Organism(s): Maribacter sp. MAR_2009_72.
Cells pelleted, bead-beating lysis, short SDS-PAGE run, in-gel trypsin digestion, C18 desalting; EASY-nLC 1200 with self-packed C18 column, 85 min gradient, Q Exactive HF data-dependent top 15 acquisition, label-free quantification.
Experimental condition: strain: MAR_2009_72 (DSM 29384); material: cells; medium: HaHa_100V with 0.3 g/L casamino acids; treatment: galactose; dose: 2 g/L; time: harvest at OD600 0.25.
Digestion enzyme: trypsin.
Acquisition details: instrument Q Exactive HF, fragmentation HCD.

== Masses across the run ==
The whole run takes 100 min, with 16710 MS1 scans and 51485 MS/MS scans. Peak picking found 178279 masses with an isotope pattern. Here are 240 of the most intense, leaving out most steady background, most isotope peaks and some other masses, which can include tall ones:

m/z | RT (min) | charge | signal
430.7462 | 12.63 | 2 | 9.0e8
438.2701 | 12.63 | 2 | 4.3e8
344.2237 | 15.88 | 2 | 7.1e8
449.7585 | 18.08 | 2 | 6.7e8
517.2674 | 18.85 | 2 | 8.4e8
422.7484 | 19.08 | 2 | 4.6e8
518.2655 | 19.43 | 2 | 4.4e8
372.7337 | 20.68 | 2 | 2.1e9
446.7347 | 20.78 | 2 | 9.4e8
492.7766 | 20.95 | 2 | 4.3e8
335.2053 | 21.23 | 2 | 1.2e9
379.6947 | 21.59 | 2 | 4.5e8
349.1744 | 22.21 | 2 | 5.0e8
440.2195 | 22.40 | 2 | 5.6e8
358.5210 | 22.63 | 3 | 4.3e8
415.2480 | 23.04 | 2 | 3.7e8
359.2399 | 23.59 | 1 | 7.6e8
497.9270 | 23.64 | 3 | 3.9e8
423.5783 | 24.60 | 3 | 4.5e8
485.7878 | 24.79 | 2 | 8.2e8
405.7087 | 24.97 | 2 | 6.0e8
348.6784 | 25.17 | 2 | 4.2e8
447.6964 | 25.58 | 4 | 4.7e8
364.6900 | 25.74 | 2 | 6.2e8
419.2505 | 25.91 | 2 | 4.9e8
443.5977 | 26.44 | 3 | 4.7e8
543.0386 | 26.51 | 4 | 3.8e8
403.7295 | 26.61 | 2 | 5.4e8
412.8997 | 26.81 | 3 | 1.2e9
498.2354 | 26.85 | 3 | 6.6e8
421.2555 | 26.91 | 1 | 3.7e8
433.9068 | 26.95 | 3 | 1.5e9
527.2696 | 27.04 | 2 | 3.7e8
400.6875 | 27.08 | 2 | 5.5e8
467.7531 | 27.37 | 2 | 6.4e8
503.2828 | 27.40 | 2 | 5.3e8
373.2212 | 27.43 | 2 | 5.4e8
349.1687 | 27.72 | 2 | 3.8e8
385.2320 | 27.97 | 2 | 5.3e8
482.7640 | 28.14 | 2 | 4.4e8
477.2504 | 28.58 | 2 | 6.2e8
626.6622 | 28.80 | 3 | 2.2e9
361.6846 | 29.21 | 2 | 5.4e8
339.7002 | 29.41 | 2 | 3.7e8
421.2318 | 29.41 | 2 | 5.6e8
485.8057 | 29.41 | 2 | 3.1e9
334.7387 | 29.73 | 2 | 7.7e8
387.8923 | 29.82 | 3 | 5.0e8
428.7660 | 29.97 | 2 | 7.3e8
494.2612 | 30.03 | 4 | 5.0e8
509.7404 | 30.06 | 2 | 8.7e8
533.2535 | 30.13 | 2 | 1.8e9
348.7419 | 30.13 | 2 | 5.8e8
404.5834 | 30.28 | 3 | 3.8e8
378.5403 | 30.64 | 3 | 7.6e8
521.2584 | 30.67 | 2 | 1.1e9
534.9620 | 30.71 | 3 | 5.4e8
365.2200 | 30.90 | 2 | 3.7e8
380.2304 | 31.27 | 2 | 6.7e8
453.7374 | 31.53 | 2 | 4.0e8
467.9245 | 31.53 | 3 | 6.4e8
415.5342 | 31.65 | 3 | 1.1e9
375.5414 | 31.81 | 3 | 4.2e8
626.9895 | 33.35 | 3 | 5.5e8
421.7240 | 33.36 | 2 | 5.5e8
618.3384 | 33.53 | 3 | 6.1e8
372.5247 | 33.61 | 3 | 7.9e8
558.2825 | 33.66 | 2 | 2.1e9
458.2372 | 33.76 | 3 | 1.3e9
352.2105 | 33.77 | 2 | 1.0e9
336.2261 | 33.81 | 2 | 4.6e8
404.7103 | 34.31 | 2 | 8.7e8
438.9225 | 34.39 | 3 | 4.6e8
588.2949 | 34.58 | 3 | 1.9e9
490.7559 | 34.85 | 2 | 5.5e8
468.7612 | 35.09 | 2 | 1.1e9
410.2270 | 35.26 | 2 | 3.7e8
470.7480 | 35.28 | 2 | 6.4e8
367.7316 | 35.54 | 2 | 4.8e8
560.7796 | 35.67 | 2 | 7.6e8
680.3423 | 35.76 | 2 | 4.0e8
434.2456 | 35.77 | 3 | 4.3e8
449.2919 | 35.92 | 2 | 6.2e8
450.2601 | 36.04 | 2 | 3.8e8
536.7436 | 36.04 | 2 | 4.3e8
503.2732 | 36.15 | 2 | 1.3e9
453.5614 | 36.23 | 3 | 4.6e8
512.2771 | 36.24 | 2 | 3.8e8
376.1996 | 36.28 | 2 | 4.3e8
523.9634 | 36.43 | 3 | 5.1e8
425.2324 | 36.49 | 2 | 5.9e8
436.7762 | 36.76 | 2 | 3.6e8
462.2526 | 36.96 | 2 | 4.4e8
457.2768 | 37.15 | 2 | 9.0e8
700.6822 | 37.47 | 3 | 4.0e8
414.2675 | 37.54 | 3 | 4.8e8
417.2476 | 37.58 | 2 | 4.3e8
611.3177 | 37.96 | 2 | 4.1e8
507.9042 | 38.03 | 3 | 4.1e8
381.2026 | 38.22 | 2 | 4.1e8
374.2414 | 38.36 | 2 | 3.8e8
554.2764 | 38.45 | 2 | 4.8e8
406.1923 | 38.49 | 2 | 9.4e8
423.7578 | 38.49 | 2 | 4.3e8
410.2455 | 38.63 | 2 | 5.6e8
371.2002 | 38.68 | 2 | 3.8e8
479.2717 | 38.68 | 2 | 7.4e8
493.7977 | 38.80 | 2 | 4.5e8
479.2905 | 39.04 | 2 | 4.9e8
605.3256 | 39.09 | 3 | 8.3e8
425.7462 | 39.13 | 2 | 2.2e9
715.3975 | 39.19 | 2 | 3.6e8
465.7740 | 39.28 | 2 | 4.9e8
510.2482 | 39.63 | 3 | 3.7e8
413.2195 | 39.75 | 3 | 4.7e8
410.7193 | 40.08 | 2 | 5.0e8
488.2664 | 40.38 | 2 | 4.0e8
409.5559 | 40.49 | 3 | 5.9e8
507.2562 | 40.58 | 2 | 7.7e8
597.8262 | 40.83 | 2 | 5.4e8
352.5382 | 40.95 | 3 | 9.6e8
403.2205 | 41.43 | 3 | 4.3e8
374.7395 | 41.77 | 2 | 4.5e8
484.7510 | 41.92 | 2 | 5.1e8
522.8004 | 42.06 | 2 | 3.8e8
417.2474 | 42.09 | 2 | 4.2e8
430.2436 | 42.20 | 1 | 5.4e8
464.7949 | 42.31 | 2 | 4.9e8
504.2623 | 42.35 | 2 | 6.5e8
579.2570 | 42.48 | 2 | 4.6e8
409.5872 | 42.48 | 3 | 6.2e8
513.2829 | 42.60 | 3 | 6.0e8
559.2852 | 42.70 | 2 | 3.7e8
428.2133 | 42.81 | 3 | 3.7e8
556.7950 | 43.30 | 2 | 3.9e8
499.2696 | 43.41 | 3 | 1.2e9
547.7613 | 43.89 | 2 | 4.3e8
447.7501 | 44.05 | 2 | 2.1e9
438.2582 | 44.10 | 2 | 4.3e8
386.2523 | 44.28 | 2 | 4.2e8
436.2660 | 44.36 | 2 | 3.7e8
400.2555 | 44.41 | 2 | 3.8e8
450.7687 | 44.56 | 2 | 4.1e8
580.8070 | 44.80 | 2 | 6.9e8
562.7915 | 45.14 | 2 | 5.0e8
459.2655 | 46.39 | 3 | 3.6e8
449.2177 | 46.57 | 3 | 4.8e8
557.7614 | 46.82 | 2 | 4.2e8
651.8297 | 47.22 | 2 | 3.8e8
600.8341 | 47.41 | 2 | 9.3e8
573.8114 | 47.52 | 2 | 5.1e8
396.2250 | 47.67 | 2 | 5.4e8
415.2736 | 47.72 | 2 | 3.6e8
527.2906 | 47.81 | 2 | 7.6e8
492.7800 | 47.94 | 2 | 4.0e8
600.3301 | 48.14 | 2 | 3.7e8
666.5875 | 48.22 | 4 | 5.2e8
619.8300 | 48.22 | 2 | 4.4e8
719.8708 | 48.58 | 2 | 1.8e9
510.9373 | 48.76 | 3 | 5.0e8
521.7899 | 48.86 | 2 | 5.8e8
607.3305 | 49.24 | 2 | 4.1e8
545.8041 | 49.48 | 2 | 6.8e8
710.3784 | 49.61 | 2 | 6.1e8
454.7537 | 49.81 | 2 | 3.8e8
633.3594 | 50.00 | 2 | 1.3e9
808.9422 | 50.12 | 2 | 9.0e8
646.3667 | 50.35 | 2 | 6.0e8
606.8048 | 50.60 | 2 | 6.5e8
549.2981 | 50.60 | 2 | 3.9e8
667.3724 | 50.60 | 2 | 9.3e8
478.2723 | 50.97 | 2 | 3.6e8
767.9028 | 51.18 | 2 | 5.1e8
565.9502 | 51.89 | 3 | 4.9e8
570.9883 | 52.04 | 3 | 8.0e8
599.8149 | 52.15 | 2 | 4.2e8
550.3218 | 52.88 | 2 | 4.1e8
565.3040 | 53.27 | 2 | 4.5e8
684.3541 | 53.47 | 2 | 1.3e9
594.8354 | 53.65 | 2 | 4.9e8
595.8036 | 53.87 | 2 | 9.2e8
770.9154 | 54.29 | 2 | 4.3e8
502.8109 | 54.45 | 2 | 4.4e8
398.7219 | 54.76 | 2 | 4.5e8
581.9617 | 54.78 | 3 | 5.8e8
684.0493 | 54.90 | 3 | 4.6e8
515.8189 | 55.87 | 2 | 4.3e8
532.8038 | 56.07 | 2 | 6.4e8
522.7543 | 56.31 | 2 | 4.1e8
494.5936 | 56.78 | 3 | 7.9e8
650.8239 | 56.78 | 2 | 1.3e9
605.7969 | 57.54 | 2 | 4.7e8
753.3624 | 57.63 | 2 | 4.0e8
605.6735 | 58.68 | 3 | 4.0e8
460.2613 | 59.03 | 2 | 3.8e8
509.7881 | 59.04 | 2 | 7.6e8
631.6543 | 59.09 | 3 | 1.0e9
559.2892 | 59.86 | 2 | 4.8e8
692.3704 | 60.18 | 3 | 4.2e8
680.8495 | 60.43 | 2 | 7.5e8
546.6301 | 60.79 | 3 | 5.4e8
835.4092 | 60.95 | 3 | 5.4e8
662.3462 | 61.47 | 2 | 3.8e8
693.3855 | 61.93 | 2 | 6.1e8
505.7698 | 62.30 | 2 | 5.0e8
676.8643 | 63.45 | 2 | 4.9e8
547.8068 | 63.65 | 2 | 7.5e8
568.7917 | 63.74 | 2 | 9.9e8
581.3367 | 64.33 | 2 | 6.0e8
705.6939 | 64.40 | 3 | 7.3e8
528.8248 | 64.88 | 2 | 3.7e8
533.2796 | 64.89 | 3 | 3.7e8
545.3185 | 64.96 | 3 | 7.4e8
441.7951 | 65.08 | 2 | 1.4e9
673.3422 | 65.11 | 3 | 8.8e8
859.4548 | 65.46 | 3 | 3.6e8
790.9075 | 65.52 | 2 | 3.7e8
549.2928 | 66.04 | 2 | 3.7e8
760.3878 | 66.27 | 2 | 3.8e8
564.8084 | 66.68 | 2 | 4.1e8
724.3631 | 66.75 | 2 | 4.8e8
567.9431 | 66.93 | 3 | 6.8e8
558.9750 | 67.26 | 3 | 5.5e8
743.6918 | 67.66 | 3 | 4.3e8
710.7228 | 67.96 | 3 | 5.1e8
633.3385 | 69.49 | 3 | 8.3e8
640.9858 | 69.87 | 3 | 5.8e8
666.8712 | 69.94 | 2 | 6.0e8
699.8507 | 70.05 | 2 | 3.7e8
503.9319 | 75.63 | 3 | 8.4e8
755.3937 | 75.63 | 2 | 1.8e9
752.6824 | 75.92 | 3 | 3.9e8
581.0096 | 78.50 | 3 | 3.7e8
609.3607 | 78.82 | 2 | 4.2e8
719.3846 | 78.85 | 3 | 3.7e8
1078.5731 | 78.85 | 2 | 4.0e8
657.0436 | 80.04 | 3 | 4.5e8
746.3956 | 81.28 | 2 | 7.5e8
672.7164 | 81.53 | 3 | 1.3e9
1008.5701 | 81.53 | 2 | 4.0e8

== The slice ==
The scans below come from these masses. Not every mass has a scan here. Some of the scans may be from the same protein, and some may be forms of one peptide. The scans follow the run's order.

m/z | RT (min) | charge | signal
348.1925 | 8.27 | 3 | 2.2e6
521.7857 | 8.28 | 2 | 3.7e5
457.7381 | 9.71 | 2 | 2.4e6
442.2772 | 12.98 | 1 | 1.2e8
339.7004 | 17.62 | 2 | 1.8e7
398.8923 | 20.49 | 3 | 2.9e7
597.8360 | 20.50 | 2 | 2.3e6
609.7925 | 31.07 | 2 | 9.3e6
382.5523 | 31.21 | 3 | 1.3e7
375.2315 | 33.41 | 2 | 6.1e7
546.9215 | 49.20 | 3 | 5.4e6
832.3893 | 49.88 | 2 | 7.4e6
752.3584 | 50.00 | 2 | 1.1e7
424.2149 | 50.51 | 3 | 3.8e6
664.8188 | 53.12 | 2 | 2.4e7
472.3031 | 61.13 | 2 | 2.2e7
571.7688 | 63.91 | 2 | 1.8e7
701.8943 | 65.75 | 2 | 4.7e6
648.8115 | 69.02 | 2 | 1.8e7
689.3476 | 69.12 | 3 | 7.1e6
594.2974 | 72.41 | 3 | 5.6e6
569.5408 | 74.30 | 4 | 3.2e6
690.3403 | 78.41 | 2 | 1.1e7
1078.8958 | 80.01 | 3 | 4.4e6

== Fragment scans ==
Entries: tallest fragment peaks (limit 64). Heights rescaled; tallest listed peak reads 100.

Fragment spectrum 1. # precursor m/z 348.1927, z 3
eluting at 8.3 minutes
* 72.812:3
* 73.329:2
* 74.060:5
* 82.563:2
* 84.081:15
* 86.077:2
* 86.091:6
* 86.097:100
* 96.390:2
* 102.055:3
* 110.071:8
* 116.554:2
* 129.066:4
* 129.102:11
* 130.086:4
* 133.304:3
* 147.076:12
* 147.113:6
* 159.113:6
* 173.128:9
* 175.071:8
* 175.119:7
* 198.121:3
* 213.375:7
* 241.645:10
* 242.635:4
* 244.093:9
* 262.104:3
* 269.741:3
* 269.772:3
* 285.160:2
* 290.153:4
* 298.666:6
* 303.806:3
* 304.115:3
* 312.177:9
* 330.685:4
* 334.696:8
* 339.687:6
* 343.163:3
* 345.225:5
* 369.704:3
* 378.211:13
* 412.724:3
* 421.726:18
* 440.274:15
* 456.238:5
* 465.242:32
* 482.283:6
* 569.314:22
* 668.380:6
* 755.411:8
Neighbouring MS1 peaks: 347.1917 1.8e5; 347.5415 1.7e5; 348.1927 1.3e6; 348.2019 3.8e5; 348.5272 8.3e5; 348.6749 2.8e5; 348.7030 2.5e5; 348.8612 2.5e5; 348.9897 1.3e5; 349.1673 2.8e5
Candidates: {"ISSSVEHRK": "99%"}
Identified fragments: 74.060 y1++; 84.081 imm(K-NH3); 86.097 imm(L/I); 102.055 imm(E); 110.071 imm(H); 129.102 y1-H2O+; 130.086 y1-NH3+; 147.076 internal SS-CO; 147.113 y1+; 173.128 a2+; 175.071 internal SS; 244.093 internal SSS-H2O; 262.104 internal SSS; 285.160 y4++; 334.696 y5++; 369.704 y6-NH3++; 378.211 y6++; 412.724 y7-H2O++; 421.726 y7++; 440.274 y3+; 456.238 b5-H2O+; 465.242 y8++; 569.314 y4+; 668.380 y5+; 755.411 y6+

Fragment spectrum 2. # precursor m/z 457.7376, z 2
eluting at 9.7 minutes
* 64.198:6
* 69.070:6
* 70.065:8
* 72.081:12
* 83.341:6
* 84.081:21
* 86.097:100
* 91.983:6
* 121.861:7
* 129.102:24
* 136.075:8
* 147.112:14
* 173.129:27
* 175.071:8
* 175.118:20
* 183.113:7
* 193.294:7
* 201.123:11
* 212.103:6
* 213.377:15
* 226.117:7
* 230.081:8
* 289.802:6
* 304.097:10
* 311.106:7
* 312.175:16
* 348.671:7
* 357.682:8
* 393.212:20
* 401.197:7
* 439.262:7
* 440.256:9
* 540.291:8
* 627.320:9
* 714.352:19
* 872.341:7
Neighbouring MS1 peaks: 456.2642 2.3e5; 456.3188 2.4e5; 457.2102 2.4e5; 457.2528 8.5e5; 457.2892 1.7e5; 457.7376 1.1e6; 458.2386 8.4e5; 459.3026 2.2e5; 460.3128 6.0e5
Relative to scan 1, the neutral mass is about 128.10 Da lighter. Moved by the same mass, divided by the ion's charge: that scan's y3+ to 312.175 (y2+ here), y5+ to 540.291 (y4+ here), y6+ to 627.320 (y5+ here), y7++ to 357.682 (y6++ here), y8++ to 401.197 (y7++ here).
Candidates: {"ISSSVEHR": "95%"}
Identified fragments: 72.081 imm(V); 86.097 imm(L/I); 173.129 a2+; 175.071 internal SS; 175.118 y1+; 183.113 b2-H2O+; 201.123 b2+; 312.175 y2+; 348.671 y6-H2O++; 357.682 y6++; 401.197 y7++; 540.291 y4+; 627.320 y5+; 714.352 y6+

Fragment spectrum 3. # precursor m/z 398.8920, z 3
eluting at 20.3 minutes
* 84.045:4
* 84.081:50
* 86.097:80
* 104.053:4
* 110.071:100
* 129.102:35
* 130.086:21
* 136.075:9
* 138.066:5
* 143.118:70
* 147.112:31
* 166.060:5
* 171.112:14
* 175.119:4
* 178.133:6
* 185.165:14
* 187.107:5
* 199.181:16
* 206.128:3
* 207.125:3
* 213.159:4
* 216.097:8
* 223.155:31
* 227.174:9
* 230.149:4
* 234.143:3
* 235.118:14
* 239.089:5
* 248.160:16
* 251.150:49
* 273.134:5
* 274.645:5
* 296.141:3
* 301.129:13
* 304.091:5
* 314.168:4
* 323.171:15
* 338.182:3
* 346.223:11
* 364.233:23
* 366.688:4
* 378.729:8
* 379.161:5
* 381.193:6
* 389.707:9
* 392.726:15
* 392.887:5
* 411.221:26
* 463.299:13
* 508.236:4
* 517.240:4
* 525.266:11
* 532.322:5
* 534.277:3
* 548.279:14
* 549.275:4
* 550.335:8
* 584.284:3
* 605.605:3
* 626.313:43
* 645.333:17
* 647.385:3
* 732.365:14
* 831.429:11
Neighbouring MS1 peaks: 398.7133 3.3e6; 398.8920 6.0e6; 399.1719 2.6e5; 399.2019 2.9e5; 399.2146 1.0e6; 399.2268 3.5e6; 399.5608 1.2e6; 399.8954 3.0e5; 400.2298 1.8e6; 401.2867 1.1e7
Candidates: {"HLIVSPHYTK": "99%"}
Identified fragments: 84.081 imm(K-NH3); 86.097 imm(L/I); 110.071 imm(H); 129.102 y1-H2O+; 130.086 y1-NH3+; 136.075 imm(Y); 147.112 y1+; 185.165 internal IV-CO; 187.107 internal VS; 199.181 internal LI-CO; 207.125 internal PH-CO; 213.159 internal IV; 223.155 a2+; 227.174 internal LI; 230.149 y2-H2O+; 235.118 internal PH; 248.160 y2+; 251.150 b2+; 273.134 internal HY-CO; 274.645 y4++; 301.129 internal HY; 314.168 y5-H2O++; 323.171 y5++; 346.223 b3-H2O+; 364.233 b3+; 366.688 y6++; 392.726 b7++; 392.887 parent-H2O+++; 411.221 y3+; 463.299 b4+; 532.322 b5-H2O+; 548.279 y4+; 550.335 b5+; 645.333 y5+; 647.385 b6+; 732.365 y6+; 831.429 y7+

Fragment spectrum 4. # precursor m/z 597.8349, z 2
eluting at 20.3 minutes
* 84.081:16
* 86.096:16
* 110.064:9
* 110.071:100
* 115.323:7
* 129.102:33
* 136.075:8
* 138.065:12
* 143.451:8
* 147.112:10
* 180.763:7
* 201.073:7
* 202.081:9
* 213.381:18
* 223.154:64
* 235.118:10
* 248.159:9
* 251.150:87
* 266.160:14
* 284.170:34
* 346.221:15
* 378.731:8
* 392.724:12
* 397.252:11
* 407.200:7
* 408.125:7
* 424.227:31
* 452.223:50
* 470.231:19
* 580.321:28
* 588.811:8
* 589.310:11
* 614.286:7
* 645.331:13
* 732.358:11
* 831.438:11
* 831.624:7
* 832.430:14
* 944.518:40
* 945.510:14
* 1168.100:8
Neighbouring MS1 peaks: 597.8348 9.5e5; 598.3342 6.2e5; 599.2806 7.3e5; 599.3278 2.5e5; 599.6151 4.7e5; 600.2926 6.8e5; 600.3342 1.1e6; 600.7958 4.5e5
The same neutral mass as scan 3, at another charge and at about the same time. Recurring here: scan 3's b2+, b7++, y1+, y2+, y5+, y6+ and y7+.
Candidates: {"HLIVSPHYTK": "99%"}
Identified fragments: 84.081 imm(K-NH3); 86.096 imm(L/I); 110.071 imm(H); 129.102 y1-H2O+; 136.075 imm(Y); 147.112 y1+; 223.154 a2+; 235.118 internal PH; 248.159 y2+; 251.150 b2+; 346.221 b3-H2O+; 392.724 b7++; 589.310 parent-NH3++; 645.331 y5+; 732.358 y6+; 831.438 y7+; 944.518 y8+

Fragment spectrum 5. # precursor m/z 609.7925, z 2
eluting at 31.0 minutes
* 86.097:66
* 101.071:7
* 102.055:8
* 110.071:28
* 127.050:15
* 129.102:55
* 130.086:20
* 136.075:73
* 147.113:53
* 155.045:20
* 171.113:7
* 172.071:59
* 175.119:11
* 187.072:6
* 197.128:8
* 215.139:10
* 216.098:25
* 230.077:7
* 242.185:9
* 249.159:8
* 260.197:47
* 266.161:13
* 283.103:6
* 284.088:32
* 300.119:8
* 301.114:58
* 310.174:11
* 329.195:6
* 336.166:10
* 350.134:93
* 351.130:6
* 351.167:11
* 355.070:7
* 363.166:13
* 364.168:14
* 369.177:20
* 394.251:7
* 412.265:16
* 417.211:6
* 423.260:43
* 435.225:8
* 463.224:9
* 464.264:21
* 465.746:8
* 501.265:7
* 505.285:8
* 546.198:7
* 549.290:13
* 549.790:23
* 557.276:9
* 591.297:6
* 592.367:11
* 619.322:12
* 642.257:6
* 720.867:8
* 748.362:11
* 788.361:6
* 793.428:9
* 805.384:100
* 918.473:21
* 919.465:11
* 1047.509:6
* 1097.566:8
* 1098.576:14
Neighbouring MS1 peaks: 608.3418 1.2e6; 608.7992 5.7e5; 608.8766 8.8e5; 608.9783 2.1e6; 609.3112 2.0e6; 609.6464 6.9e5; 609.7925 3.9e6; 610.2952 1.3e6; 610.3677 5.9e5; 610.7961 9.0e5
Candidates: {"GNEIGENNMIK": "99%"}
Identified fragments: 86.097 imm(L/I); 102.055 imm(E); 129.102 y1-H2O+; 130.086 y1-NH3+; 147.113 y1+; 155.045 b2-NH3+; 171.113 internal IG; 172.071 b2+; 187.072 internal GE; 242.185 y2-H2O+; 260.197 y2+; 283.103 b3-H2O+; 284.088 b3-NH3+; 301.114 b3+; 505.285 y4+; 619.322 y5+; 748.362 y6+; 788.361 y7-NH3+; 805.384 y7+; 918.473 y8+; 1047.509 y9+

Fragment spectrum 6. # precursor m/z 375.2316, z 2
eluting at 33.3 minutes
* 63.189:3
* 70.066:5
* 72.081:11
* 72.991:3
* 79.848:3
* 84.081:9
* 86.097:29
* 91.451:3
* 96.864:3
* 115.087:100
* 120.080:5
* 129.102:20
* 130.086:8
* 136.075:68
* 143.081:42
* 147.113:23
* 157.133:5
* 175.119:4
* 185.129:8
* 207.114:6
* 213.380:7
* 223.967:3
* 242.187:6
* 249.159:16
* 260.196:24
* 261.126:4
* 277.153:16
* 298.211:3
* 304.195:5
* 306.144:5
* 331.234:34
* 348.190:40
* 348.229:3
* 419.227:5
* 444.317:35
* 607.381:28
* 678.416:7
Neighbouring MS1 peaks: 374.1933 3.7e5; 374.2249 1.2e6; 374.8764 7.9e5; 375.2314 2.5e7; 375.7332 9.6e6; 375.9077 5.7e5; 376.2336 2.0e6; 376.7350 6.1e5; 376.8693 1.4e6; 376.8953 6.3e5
Candidates: {"AAYLALK": "50%", "AAYLAIK": "50%"}
Identified fragments (best match): 84.081 imm(K-NH3); 86.097 imm(L/I); 115.087 a2+; 129.102 y1-H2O+; 130.086 y1-NH3+; 136.075 imm(Y); 143.081 b2+; 147.113 y1+; 157.133 internal LA-CO; 185.129 internal LA; 242.187 y2-H2O+; 249.159 internal YL-CO; 260.196 y2+; 277.153 internal YL; 298.211 internal LAL; 304.195 y5++; 306.144 b3+; 331.234 y3+; 348.190 internal AYL; 419.227 b4+; 444.317 y4+; 607.381 y5+; 678.416 y6+

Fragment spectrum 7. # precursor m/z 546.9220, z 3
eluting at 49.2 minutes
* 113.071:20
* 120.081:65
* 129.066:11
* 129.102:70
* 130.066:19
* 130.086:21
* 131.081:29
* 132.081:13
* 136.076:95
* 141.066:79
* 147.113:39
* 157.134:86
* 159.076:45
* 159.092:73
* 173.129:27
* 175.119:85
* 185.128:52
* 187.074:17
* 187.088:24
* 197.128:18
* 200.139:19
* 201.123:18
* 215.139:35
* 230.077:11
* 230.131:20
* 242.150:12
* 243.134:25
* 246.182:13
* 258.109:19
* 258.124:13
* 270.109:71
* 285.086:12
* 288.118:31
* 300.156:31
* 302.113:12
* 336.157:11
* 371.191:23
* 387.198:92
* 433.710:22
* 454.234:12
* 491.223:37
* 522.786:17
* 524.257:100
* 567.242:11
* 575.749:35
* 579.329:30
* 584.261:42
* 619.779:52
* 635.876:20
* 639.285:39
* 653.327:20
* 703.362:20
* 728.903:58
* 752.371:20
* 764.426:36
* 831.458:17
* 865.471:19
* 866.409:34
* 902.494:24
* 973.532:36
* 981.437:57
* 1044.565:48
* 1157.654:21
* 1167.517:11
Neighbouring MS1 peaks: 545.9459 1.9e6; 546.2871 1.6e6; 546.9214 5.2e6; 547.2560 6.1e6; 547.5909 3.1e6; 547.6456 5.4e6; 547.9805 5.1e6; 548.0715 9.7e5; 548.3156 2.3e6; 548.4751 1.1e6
Candidates: {"GTELAWDNLDHPDR": "99%"}
Identified fragments: 131.081 a2+; 141.066 b2-H2O+; 159.076 b2+; 159.092 imm(W); 175.119 y1+; 215.139 internal EL-CO; 230.077 internal DN; 243.134 internal EL; 258.124 internal AW; 270.109 b3-H2O+; 288.118 b3+; 302.113 internal WD; 387.198 y3+; 433.710 y7++; 454.234 b5-H2O+; 491.223 y8++; 524.257 y4+; 575.749 y9-NH3++; 584.261 y9++; 619.779 y10++; 639.285 y5+; 752.371 y6+; 866.409 y7+; 981.437 y8+; 1167.517 y9+
Likely co-fragmented peptide: LAGEILAAAKEEGAAVK [z=3] - 147.113 y1+; 185.128 b2+; 242.150 b3+; 246.182 y2+; 371.191 b4+; 703.362 y7+; 831.458 y8+; 902.494 y9+; 973.532 y10+; 1044.565 y11+; 1157.654 y12+

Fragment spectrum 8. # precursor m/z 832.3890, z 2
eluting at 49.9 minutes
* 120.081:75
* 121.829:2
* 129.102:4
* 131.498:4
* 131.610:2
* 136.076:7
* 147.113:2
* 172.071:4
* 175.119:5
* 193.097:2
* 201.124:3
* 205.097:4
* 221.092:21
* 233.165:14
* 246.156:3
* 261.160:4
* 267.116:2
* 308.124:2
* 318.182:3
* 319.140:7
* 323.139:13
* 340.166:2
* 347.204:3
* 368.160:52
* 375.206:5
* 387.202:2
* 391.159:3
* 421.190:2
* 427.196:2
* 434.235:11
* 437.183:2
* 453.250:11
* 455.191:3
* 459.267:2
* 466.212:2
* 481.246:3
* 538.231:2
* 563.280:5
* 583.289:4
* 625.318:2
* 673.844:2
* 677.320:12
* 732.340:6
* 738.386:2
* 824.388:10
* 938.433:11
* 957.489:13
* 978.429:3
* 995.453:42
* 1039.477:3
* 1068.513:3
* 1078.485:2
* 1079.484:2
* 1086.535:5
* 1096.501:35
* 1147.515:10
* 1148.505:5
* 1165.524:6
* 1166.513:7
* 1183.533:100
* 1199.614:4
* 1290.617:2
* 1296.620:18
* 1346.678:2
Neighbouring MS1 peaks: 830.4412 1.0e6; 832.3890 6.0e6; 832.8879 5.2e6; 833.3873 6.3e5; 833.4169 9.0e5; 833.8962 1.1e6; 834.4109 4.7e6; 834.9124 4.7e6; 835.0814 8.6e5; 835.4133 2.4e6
Candidates: {"YGFISTGNFNESTAR": "99%"}
Identified fragments: 120.081 imm(F); 136.076 imm(Y); 175.119 y1+; 193.097 a2+; 201.124 internal IS; 205.097 internal GF; 221.092 b2+; 233.165 internal FI-CO; 246.156 y2+; 261.160 internal FI; 318.182 internal GFI; 340.166 a3+; 347.204 y3+; 368.160 b3+; 391.159 internal FNE; 434.235 y4+; 453.250 a4+; 481.246 b4+; 563.280 y5+; 677.320 y6+; 824.388 y7+; 938.433 y8+; 978.429 y9-NH3+; 995.453 y9+; 1078.485 y10-H2O+; 1079.484 y10-NH3+; 1096.501 y10+; 1165.524 y11-H2O+; 1166.513 y11-NH3+; 1183.533 y11+; 1296.620 y12+
Likely co-fragmented peptide: GNFFIEPKPMEPMK [z=2] - 147.113 y1+; 172.071 b2+; 319.140 b3+; 375.206 y3+; 466.212 b4+; 732.340 y6+; 957.489 y8+; 1086.535 y9+; 1199.614 y10+; 1290.617 b11+; 1346.678 y11+

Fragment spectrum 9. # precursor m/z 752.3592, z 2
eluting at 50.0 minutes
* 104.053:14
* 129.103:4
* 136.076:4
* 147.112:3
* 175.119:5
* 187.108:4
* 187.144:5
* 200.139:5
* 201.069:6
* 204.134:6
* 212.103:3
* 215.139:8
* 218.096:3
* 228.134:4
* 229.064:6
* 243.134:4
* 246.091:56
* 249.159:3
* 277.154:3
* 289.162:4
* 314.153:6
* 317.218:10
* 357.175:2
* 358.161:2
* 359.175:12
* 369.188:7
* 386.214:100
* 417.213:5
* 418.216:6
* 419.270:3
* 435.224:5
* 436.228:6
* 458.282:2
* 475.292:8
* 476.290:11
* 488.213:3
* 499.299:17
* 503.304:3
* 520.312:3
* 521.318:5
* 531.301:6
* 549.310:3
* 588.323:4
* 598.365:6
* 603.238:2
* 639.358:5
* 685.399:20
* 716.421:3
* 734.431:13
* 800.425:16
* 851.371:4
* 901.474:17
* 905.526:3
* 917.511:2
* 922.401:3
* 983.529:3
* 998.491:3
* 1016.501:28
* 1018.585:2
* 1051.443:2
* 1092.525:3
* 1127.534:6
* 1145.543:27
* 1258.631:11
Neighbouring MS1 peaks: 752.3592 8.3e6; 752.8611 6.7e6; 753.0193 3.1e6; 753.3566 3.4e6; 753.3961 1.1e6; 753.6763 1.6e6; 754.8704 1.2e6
Candidates: {"MNIEDTDSVIPGGR": "99%"}
Identified fragments: 104.053 imm(M); 175.119 y1+; 187.108 internal SV; 200.139 internal NI-CO; 212.103 internal PGG; 215.139 internal IE-CO; 218.096 a2+; 228.134 internal NI; 229.064 b2-NH3+; 243.134 internal IE; 246.091 b2+; 289.162 y3+; 357.175 internal NIE; 358.161 internal IED; 359.175 b3+; 369.188 y4-NH3+; 386.214 y4+; 488.213 b4+; 499.299 y5+; 598.365 y6+; 603.238 b5+; 685.399 y7+; 800.425 y8+; 901.474 y9+; 998.491 y10-H2O+; 1016.501 y10+; 1127.534 y11-H2O+; 1145.543 y11+; 1258.631 y12+

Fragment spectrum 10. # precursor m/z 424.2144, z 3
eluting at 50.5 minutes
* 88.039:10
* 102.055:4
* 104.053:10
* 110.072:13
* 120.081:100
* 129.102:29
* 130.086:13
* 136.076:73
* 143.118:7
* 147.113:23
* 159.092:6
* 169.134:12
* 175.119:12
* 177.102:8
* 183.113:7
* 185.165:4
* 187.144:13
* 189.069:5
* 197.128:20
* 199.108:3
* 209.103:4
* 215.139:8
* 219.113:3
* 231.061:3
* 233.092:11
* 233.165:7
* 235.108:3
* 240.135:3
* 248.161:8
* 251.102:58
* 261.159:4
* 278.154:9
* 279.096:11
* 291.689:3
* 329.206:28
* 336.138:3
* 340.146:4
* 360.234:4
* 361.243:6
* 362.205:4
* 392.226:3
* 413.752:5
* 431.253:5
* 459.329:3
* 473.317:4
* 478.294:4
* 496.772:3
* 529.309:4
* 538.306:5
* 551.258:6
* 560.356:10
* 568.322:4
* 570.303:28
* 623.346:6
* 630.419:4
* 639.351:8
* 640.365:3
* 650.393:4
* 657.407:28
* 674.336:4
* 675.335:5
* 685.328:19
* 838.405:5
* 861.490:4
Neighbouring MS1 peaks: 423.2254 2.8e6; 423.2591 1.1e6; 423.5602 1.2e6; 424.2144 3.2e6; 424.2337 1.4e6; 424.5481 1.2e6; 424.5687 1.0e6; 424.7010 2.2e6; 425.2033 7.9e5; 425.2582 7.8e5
Candidates: {"DYMGFPSLGRK": "99%"}
Identified fragments: 88.039 a1+; 104.053 imm(M); 120.081 imm(F); 129.102 y1-H2O+; 130.086 y1-NH3+; 136.076 imm(Y); 147.113 y1+; 189.069 internal MG; 251.102 a2+; 279.096 b2+; 329.206 y6++; 336.138 internal MGF; 360.234 y3+; 431.253 y8++; 473.317 y4+; 496.772 y9++; 560.356 y5+; 640.365 y6-NH3+; 657.407 y6+; 861.490 y8+

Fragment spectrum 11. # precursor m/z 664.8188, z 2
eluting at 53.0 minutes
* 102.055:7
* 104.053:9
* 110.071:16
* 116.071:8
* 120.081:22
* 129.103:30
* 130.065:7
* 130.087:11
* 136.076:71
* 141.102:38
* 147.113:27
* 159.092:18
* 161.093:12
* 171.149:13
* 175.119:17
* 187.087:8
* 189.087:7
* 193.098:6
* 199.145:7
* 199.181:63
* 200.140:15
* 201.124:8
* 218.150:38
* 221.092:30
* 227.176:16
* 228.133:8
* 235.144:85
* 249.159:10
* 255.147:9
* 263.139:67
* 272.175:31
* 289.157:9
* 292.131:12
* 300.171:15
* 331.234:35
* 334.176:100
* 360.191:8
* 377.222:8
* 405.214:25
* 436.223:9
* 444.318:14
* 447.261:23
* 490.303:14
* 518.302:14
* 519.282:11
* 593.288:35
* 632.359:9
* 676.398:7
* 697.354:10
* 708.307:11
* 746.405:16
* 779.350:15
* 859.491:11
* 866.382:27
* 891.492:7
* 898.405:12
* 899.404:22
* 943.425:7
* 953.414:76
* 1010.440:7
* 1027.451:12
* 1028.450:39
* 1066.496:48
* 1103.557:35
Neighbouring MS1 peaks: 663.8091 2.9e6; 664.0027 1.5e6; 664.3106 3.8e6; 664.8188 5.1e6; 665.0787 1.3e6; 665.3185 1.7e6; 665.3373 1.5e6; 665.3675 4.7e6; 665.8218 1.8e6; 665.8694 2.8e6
Candidates: {"VYISSADWMTR": "99%"}
Identified fragments: 104.053 imm(M); 136.076 imm(Y); 159.092 imm(W); 175.119 y1+; 235.144 a2+; 263.139 b2+; 593.288 y4+; 708.307 y5+; 779.350 y6+; 866.382 y7+; 953.414 y8+; 1066.496 y9+

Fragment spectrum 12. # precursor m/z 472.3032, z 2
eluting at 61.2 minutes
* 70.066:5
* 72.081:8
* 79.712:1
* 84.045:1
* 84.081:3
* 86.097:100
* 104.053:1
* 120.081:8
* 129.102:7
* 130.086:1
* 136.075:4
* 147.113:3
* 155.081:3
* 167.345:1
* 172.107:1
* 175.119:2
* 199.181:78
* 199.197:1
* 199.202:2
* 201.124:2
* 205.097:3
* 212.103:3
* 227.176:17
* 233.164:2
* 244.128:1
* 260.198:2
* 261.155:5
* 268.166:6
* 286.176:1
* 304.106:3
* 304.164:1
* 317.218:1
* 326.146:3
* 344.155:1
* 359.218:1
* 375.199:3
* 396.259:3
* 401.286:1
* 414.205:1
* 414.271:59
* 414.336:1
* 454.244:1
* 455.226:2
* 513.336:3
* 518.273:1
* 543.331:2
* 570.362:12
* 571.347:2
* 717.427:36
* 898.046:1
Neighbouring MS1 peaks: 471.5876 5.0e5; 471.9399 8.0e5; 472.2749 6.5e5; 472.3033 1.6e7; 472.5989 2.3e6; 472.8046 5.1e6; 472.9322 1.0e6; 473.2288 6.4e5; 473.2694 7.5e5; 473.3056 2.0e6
Candidates: {"LIFGVPGLK": "99%"}
Identified fragments: 70.066 imm(P); 72.081 imm(V); 84.081 imm(K-NH3); 86.097 imm(L/I); 120.081 imm(F); 129.102 y1-H2O+; 130.086 y1-NH3+; 147.113 y1+; 155.081 internal PG; 199.181 a2+; 205.097 internal FG; 227.176 b2+; 260.198 y2+; 268.166 internal PGL; 304.164 internal FGV; 317.218 y3+; 359.218 y7++; 396.259 y4-H2O+; 414.271 y4+; 513.336 y5+; 570.362 y6+; 717.427 y7+

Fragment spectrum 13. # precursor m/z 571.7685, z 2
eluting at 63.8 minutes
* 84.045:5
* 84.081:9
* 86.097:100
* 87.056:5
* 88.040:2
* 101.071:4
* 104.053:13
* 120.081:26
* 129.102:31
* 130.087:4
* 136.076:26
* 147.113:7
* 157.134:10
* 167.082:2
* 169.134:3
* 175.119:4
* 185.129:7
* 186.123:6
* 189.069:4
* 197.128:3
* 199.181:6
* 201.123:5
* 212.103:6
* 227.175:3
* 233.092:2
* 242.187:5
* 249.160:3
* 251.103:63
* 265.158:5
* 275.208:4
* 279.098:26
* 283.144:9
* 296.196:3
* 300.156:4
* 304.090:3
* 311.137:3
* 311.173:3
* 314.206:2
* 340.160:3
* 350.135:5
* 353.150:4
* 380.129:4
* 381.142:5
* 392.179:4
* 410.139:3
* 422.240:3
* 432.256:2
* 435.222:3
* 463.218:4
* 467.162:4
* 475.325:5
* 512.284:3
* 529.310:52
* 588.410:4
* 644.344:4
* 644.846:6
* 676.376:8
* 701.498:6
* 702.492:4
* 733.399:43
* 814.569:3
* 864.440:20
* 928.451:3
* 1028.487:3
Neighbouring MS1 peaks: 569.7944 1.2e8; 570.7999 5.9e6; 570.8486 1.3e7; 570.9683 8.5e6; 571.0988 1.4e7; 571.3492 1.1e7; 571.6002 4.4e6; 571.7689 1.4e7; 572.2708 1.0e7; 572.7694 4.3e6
Compared with scan 10, this peptide measures about 128.10 Da lighter. The peaks in common include that scan's b2+. Moved by the same mass, divided by the ion's charge: scan 10's y5+ to 432.256 (y4+ here), y6+ to 529.310 (y5+ here), y6++ to 265.158 (y5++ here), y8+ to 733.399 (y7+ here).
Candidates: {"DYMGFPSLGR": "99%"}
Identified fragments: 86.097 imm(L/I); 88.040 a1+; 104.053 imm(M); 120.081 imm(F); 136.076 imm(Y); 175.119 y1+; 189.069 internal MG; 201.123 internal SL; 251.103 a2+; 265.158 y5++; 279.098 b2+; 410.139 b3+; 432.256 y4+; 467.162 b4+; 512.284 y5-NH3+; 529.310 y5+; 676.376 y6+; 733.399 y7+; 864.440 y8+
Likely co-fragmented peptide: IADYLIKPVNPNQILLSLKK [z=4] - 147.113 y1+; 185.129 b2+; 275.208 y2+; 300.156 b3+; 463.218 b4+; 475.325 y4+; 588.410 y5+

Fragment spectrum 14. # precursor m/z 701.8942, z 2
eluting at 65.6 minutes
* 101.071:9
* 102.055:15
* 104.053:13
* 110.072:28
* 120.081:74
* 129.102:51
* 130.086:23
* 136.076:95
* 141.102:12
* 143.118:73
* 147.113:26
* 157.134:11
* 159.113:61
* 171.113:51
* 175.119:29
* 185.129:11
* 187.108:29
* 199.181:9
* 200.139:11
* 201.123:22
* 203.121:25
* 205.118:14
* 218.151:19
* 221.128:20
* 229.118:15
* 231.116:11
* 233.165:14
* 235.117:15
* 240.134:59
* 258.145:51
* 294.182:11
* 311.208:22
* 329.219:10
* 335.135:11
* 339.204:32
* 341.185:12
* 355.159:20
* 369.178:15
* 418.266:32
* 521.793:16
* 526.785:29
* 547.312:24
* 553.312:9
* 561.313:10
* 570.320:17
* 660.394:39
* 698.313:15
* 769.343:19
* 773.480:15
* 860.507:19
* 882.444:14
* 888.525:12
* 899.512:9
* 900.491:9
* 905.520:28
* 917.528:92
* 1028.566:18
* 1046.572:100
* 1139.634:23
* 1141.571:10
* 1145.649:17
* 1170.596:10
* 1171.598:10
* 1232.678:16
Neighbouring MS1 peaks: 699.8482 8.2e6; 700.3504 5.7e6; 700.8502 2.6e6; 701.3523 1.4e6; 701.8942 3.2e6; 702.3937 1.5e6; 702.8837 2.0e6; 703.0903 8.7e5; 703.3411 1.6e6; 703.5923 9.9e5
Candidates: {"GLSVEGSILESIAK": "99%"}
Identified fragments: 102.055 imm(E); 129.102 y1-H2O+; 130.086 y1-NH3+; 143.118 a2+; 147.113 y1+; 157.134 internal IA-CO; 159.113 internal SV-CO; 171.113 b2+; 185.129 internal IA; 187.108 internal SV; 200.139 y2-H2O+; 201.123 y2-NH3+; 218.151 y2+; 229.118 internal VE; 240.134 b3-H2O+; 258.145 b3+; 339.204 b4-H2O+; 418.266 y4+; 547.312 y5+; 660.394 y6+; 773.480 y7+; 860.507 y8+; 899.512 y9-H2O+; 900.491 y9-NH3+; 917.528 y9+; 1028.566 y10-H2O+; 1046.572 y10+; 1145.649 y11+; 1232.678 y12+

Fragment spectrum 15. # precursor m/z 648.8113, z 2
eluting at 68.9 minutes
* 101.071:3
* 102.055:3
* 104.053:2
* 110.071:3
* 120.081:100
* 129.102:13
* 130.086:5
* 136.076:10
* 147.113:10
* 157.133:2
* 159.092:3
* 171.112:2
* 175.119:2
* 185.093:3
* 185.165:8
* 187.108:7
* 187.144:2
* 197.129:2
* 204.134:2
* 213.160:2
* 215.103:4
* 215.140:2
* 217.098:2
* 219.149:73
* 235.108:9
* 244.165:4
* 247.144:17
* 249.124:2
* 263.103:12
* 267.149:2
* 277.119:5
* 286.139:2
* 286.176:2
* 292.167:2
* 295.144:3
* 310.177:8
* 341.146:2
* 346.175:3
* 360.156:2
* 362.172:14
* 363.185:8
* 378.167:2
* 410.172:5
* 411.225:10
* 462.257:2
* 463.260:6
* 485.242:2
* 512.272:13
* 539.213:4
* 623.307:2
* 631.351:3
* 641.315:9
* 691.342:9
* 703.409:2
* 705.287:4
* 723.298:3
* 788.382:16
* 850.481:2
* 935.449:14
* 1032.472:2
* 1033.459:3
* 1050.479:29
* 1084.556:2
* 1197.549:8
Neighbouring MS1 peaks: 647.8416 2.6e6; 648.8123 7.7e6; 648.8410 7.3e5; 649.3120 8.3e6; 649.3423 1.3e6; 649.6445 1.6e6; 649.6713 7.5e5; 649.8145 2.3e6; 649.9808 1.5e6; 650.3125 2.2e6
Candidates: {"VFDFFETTYK": "99%"}
Identified fragments: 102.055 imm(E); 120.081 imm(F); 129.102 y1-H2O+; 130.086 y1-NH3+; 136.076 imm(Y); 147.113 y1+; 219.149 a2+; 235.108 internal FD-CO; 247.144 b2+; 249.124 internal FE-CO; 263.103 internal FD; 267.149 internal FF-CO; 277.119 internal FE; 292.167 y2-H2O+; 295.144 internal FF; 310.177 y2+; 360.156 internal FET-H2O; 362.172 b3+; 378.167 internal FET; 410.172 internal FDF; 411.225 y3+; 512.272 y4+; 539.213 internal DFFE; 623.307 y5-H2O+; 641.315 y5+; 788.382 y6+; 935.449 y7+; 1032.472 y8-H2O+; 1033.459 y8-NH3+; 1050.479 y8+; 1197.549 y9+

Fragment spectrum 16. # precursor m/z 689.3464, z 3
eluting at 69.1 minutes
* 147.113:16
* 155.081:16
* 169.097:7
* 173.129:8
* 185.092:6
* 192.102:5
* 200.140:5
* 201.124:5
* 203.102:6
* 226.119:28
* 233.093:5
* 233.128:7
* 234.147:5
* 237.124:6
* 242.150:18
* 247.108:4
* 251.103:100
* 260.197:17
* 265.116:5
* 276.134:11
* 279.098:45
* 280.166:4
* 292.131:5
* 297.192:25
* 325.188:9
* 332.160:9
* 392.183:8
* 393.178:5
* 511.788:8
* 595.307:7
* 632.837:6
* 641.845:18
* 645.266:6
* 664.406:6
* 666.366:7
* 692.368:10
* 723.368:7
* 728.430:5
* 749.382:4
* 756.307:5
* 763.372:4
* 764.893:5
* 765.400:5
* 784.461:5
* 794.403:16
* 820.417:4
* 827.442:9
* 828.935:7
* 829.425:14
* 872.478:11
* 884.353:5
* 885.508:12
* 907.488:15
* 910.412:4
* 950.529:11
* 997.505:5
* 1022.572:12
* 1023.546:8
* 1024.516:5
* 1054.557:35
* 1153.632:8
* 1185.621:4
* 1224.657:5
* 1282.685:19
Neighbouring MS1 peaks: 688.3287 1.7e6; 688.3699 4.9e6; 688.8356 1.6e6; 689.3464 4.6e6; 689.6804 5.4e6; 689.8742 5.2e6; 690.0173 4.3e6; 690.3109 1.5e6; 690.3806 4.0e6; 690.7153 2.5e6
Candidates: {"DYLQYTPYHTFTYILK": "99%"}
Identified fragments: 147.113 y1+; 237.124 internal YT-CO; 242.150 internal LQ; 247.108 internal YT-H2O; 251.103 a2+; 260.197 y2+; 265.116 internal YT; 279.098 b2+; 292.131 internal QY; 392.183 b3+; 393.178 internal QYT; 511.788 y8++; 632.837 y10-H2O++; 641.845 y10++; 692.368 y11++; 764.893 y12-H2O++; 765.400 y12-H2O++ M+1; 784.461 y6+; 829.425 y13-NH3++; 885.508 y7+; 1022.572 y8+; 1185.621 y9+; 1282.685 y10+
Likely co-fragmented peptide: GPAVFLAQFVDSK [z=2] - 155.081 b2+; 226.119 b3+; 234.147 y2+; 325.188 b4+; 595.307 y5+; 723.368 y6+; 794.403 y7+; 907.488 y8+; 1054.557 y9+; 1153.632 y10+; 1224.657 y11+

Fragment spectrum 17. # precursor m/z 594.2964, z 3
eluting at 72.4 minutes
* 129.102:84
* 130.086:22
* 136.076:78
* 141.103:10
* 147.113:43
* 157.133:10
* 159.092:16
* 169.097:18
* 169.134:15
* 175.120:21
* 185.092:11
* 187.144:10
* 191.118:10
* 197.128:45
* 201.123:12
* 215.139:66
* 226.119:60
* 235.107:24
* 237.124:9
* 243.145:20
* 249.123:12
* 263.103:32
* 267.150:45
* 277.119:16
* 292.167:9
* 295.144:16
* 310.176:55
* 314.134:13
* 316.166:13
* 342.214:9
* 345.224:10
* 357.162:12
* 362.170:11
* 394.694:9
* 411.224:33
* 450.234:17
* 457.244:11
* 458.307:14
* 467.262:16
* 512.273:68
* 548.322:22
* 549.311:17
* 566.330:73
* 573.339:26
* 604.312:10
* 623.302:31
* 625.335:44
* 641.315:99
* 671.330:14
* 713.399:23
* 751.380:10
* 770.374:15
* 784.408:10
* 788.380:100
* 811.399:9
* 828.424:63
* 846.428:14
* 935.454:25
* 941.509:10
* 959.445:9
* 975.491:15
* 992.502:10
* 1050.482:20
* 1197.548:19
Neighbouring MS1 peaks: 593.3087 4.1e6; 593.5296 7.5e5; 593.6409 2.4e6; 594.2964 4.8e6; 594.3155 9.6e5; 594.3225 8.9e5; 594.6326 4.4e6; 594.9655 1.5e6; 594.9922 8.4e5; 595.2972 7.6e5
Relative to scan 15, this peptide measures about 484.26 Da heavier. Shared peaks include that scan's y2+, y3+, y4+, y5+, y6+, y7+, y8+ and y9+. Moved by the same mass: scan 15's b3+ to 846.428 (b7+ here).
Candidates: {"ELNKVFDFFETTYK": "99%"}
Identified fragments: 129.102 y1-H2O+; 130.086 y1-NH3+; 136.076 imm(Y); 147.113 y1+; 215.139 a2+; 235.107 internal FD-CO; 243.145 internal NK; 249.123 internal FE-CO; 263.103 internal FD; 267.150 internal FF-CO; 277.119 internal FE; 292.167 y2-H2O+; 295.144 internal FF; 310.176 y2+; 342.214 internal NKV; 362.170 internal VFD; 394.694 y6++; 411.224 y3+; 467.262 b4-H2O+; 512.273 y4+; 566.330 b5-H2O+; 623.302 y5-H2O+; 641.315 y5+; 713.399 b6-H2O+; 770.374 y6-H2O+; 788.380 y6+; 828.424 b7-H2O+; 846.428 b7+; 935.454 y7+; 975.491 b8-H2O+; 1050.482 y8+; 1197.548 y9+

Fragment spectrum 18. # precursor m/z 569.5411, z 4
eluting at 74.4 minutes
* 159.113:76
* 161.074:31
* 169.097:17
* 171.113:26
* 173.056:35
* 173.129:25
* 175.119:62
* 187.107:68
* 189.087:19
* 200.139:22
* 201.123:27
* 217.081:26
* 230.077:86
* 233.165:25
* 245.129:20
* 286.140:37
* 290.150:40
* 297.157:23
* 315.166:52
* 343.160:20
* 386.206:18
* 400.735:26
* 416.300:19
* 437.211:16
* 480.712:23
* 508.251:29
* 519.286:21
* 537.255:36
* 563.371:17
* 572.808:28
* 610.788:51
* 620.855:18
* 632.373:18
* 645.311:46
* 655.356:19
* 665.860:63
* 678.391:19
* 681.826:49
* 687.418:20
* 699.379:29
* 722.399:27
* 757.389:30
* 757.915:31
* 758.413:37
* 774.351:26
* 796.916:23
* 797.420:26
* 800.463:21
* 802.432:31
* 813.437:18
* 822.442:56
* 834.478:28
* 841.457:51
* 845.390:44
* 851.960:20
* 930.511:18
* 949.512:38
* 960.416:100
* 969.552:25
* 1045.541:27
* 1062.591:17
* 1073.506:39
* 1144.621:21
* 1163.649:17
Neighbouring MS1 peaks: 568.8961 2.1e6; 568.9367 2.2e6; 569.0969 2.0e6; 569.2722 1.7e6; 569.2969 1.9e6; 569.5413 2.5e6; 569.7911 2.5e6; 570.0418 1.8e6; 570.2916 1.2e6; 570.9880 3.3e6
Candidates: {"GMSENIEAISVVDKFLEHTR": "99%"}
Identified fragments: 161.074 a2+; 175.119 y1+; 572.808 y9++; 655.356 y5+; 665.860 y11++; 722.399 y12++; 757.915 y13++; 758.413 y13++ M+1; 802.432 y6+; 813.437 y14-H2O++; 822.442 y14++; 930.511 y7+; 1045.541 y8+; 1144.621 y9+

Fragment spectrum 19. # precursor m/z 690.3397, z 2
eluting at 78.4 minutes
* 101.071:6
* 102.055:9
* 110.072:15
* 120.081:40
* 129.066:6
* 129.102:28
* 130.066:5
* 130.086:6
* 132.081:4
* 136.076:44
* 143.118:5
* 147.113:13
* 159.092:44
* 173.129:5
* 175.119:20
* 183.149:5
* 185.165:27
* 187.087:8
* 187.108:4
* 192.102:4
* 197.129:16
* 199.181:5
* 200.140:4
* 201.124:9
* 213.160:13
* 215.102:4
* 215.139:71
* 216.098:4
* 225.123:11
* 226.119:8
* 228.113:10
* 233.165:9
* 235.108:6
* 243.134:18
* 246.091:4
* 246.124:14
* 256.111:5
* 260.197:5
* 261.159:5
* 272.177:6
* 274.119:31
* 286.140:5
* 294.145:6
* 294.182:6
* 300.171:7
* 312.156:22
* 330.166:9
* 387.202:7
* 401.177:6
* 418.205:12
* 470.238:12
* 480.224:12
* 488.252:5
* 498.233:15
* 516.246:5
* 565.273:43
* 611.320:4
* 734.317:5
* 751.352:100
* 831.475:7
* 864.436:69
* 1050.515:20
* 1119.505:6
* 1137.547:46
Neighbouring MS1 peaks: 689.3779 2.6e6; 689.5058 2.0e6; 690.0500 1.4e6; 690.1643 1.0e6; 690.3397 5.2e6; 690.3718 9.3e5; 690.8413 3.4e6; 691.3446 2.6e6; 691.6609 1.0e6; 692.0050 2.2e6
Candidates: {"EISWLWFNER": "99%"}
Identified fragments: 102.055 a1+; 120.081 imm(F); 159.092 imm(W); 173.129 internal IS-CO; 175.119 y1+; 201.124 internal IS; 215.139 a2+; 225.123 b2-H2O+; 243.134 b2+; 246.124 internal SW-CO; 272.177 internal WL-CO; 274.119 internal SW; 300.171 internal WL; 312.156 b3-H2O+; 330.166 b3+; 387.202 internal ISW; 401.177 y3-NH3+; 418.205 y3+; 488.252 a4+; 498.233 b4-H2O+; 516.246 b4+; 565.273 y4+; 611.320 b5-H2O+; 751.352 y5+; 864.436 y6+; 1050.515 y7+; 1137.547 y8+

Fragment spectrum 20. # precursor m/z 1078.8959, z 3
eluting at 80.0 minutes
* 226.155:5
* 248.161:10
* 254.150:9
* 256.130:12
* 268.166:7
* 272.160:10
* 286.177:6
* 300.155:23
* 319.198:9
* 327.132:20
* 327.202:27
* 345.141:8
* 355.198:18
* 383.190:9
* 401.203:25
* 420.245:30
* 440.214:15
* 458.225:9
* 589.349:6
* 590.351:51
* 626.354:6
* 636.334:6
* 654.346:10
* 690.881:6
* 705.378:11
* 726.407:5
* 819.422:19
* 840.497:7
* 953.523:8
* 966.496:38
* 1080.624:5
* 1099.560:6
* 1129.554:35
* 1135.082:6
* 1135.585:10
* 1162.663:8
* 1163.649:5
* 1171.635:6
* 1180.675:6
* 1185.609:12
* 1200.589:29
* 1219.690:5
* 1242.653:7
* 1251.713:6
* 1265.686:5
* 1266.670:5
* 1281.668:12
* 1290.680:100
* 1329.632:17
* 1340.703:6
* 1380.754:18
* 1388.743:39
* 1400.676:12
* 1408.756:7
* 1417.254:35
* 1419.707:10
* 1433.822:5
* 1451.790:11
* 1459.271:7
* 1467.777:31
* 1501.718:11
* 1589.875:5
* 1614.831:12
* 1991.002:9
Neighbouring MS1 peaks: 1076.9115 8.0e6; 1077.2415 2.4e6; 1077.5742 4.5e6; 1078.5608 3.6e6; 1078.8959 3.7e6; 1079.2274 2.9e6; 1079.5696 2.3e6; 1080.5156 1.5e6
Candidates: unidentified

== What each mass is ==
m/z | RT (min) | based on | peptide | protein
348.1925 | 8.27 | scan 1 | ISSSVEHRK | ppk1
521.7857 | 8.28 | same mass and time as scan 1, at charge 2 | ISSSVEHRK | ppk1
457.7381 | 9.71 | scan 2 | ISSSVEHR | ppk1
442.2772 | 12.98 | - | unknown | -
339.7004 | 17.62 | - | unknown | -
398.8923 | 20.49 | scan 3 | HLIVSPHYTK | ppk1
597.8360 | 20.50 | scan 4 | HLIVSPHYTK | ppk1
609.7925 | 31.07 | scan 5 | GNEIGENNMIK | -
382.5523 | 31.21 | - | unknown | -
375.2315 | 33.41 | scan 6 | AAYLALK (I or L uncertain) | ppk1
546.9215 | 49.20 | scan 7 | GTELAWDNLDHPDR | -
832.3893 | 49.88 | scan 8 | YGFISTGNFNESTAR | ppk1
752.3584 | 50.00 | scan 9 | MNIEDTDSVIPGGR | a variant or close relative of ppk1
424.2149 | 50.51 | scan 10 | DYMGFPSLGRK | a variant or close relative of ppk1
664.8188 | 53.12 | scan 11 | VYISSADWMTR | ppk1
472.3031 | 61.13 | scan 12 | LIFGVPGLK | ppk1
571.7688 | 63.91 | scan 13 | DYMGFPSLGR | a variant or close relative of ppk1
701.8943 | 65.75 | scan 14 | GLSVEGSILESIAK | a variant or close relative of ppk1
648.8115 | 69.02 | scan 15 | VFDFFETTYK | ppk1
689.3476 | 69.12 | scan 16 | DYLQYTPYHTFTYILK | ppk1
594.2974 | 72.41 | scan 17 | ELNKVFDFFETTYK | ppk1
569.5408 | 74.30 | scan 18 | GMSENIEAISVVDKFLEHTR | ppk1
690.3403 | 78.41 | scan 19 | EISWLWFNER | ppk1
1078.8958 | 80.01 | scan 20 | unknown | -

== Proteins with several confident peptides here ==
- Scans 1, 2, 3, 4, 6, 8, 9, 10, 11, 12, 13, 14, 15, 16, 17, 18 and 19: 16 peptides of Polyphosphate kinase (ppk1, A0A223V8H7, Maribacter cobaltidurans) or of its close relatives.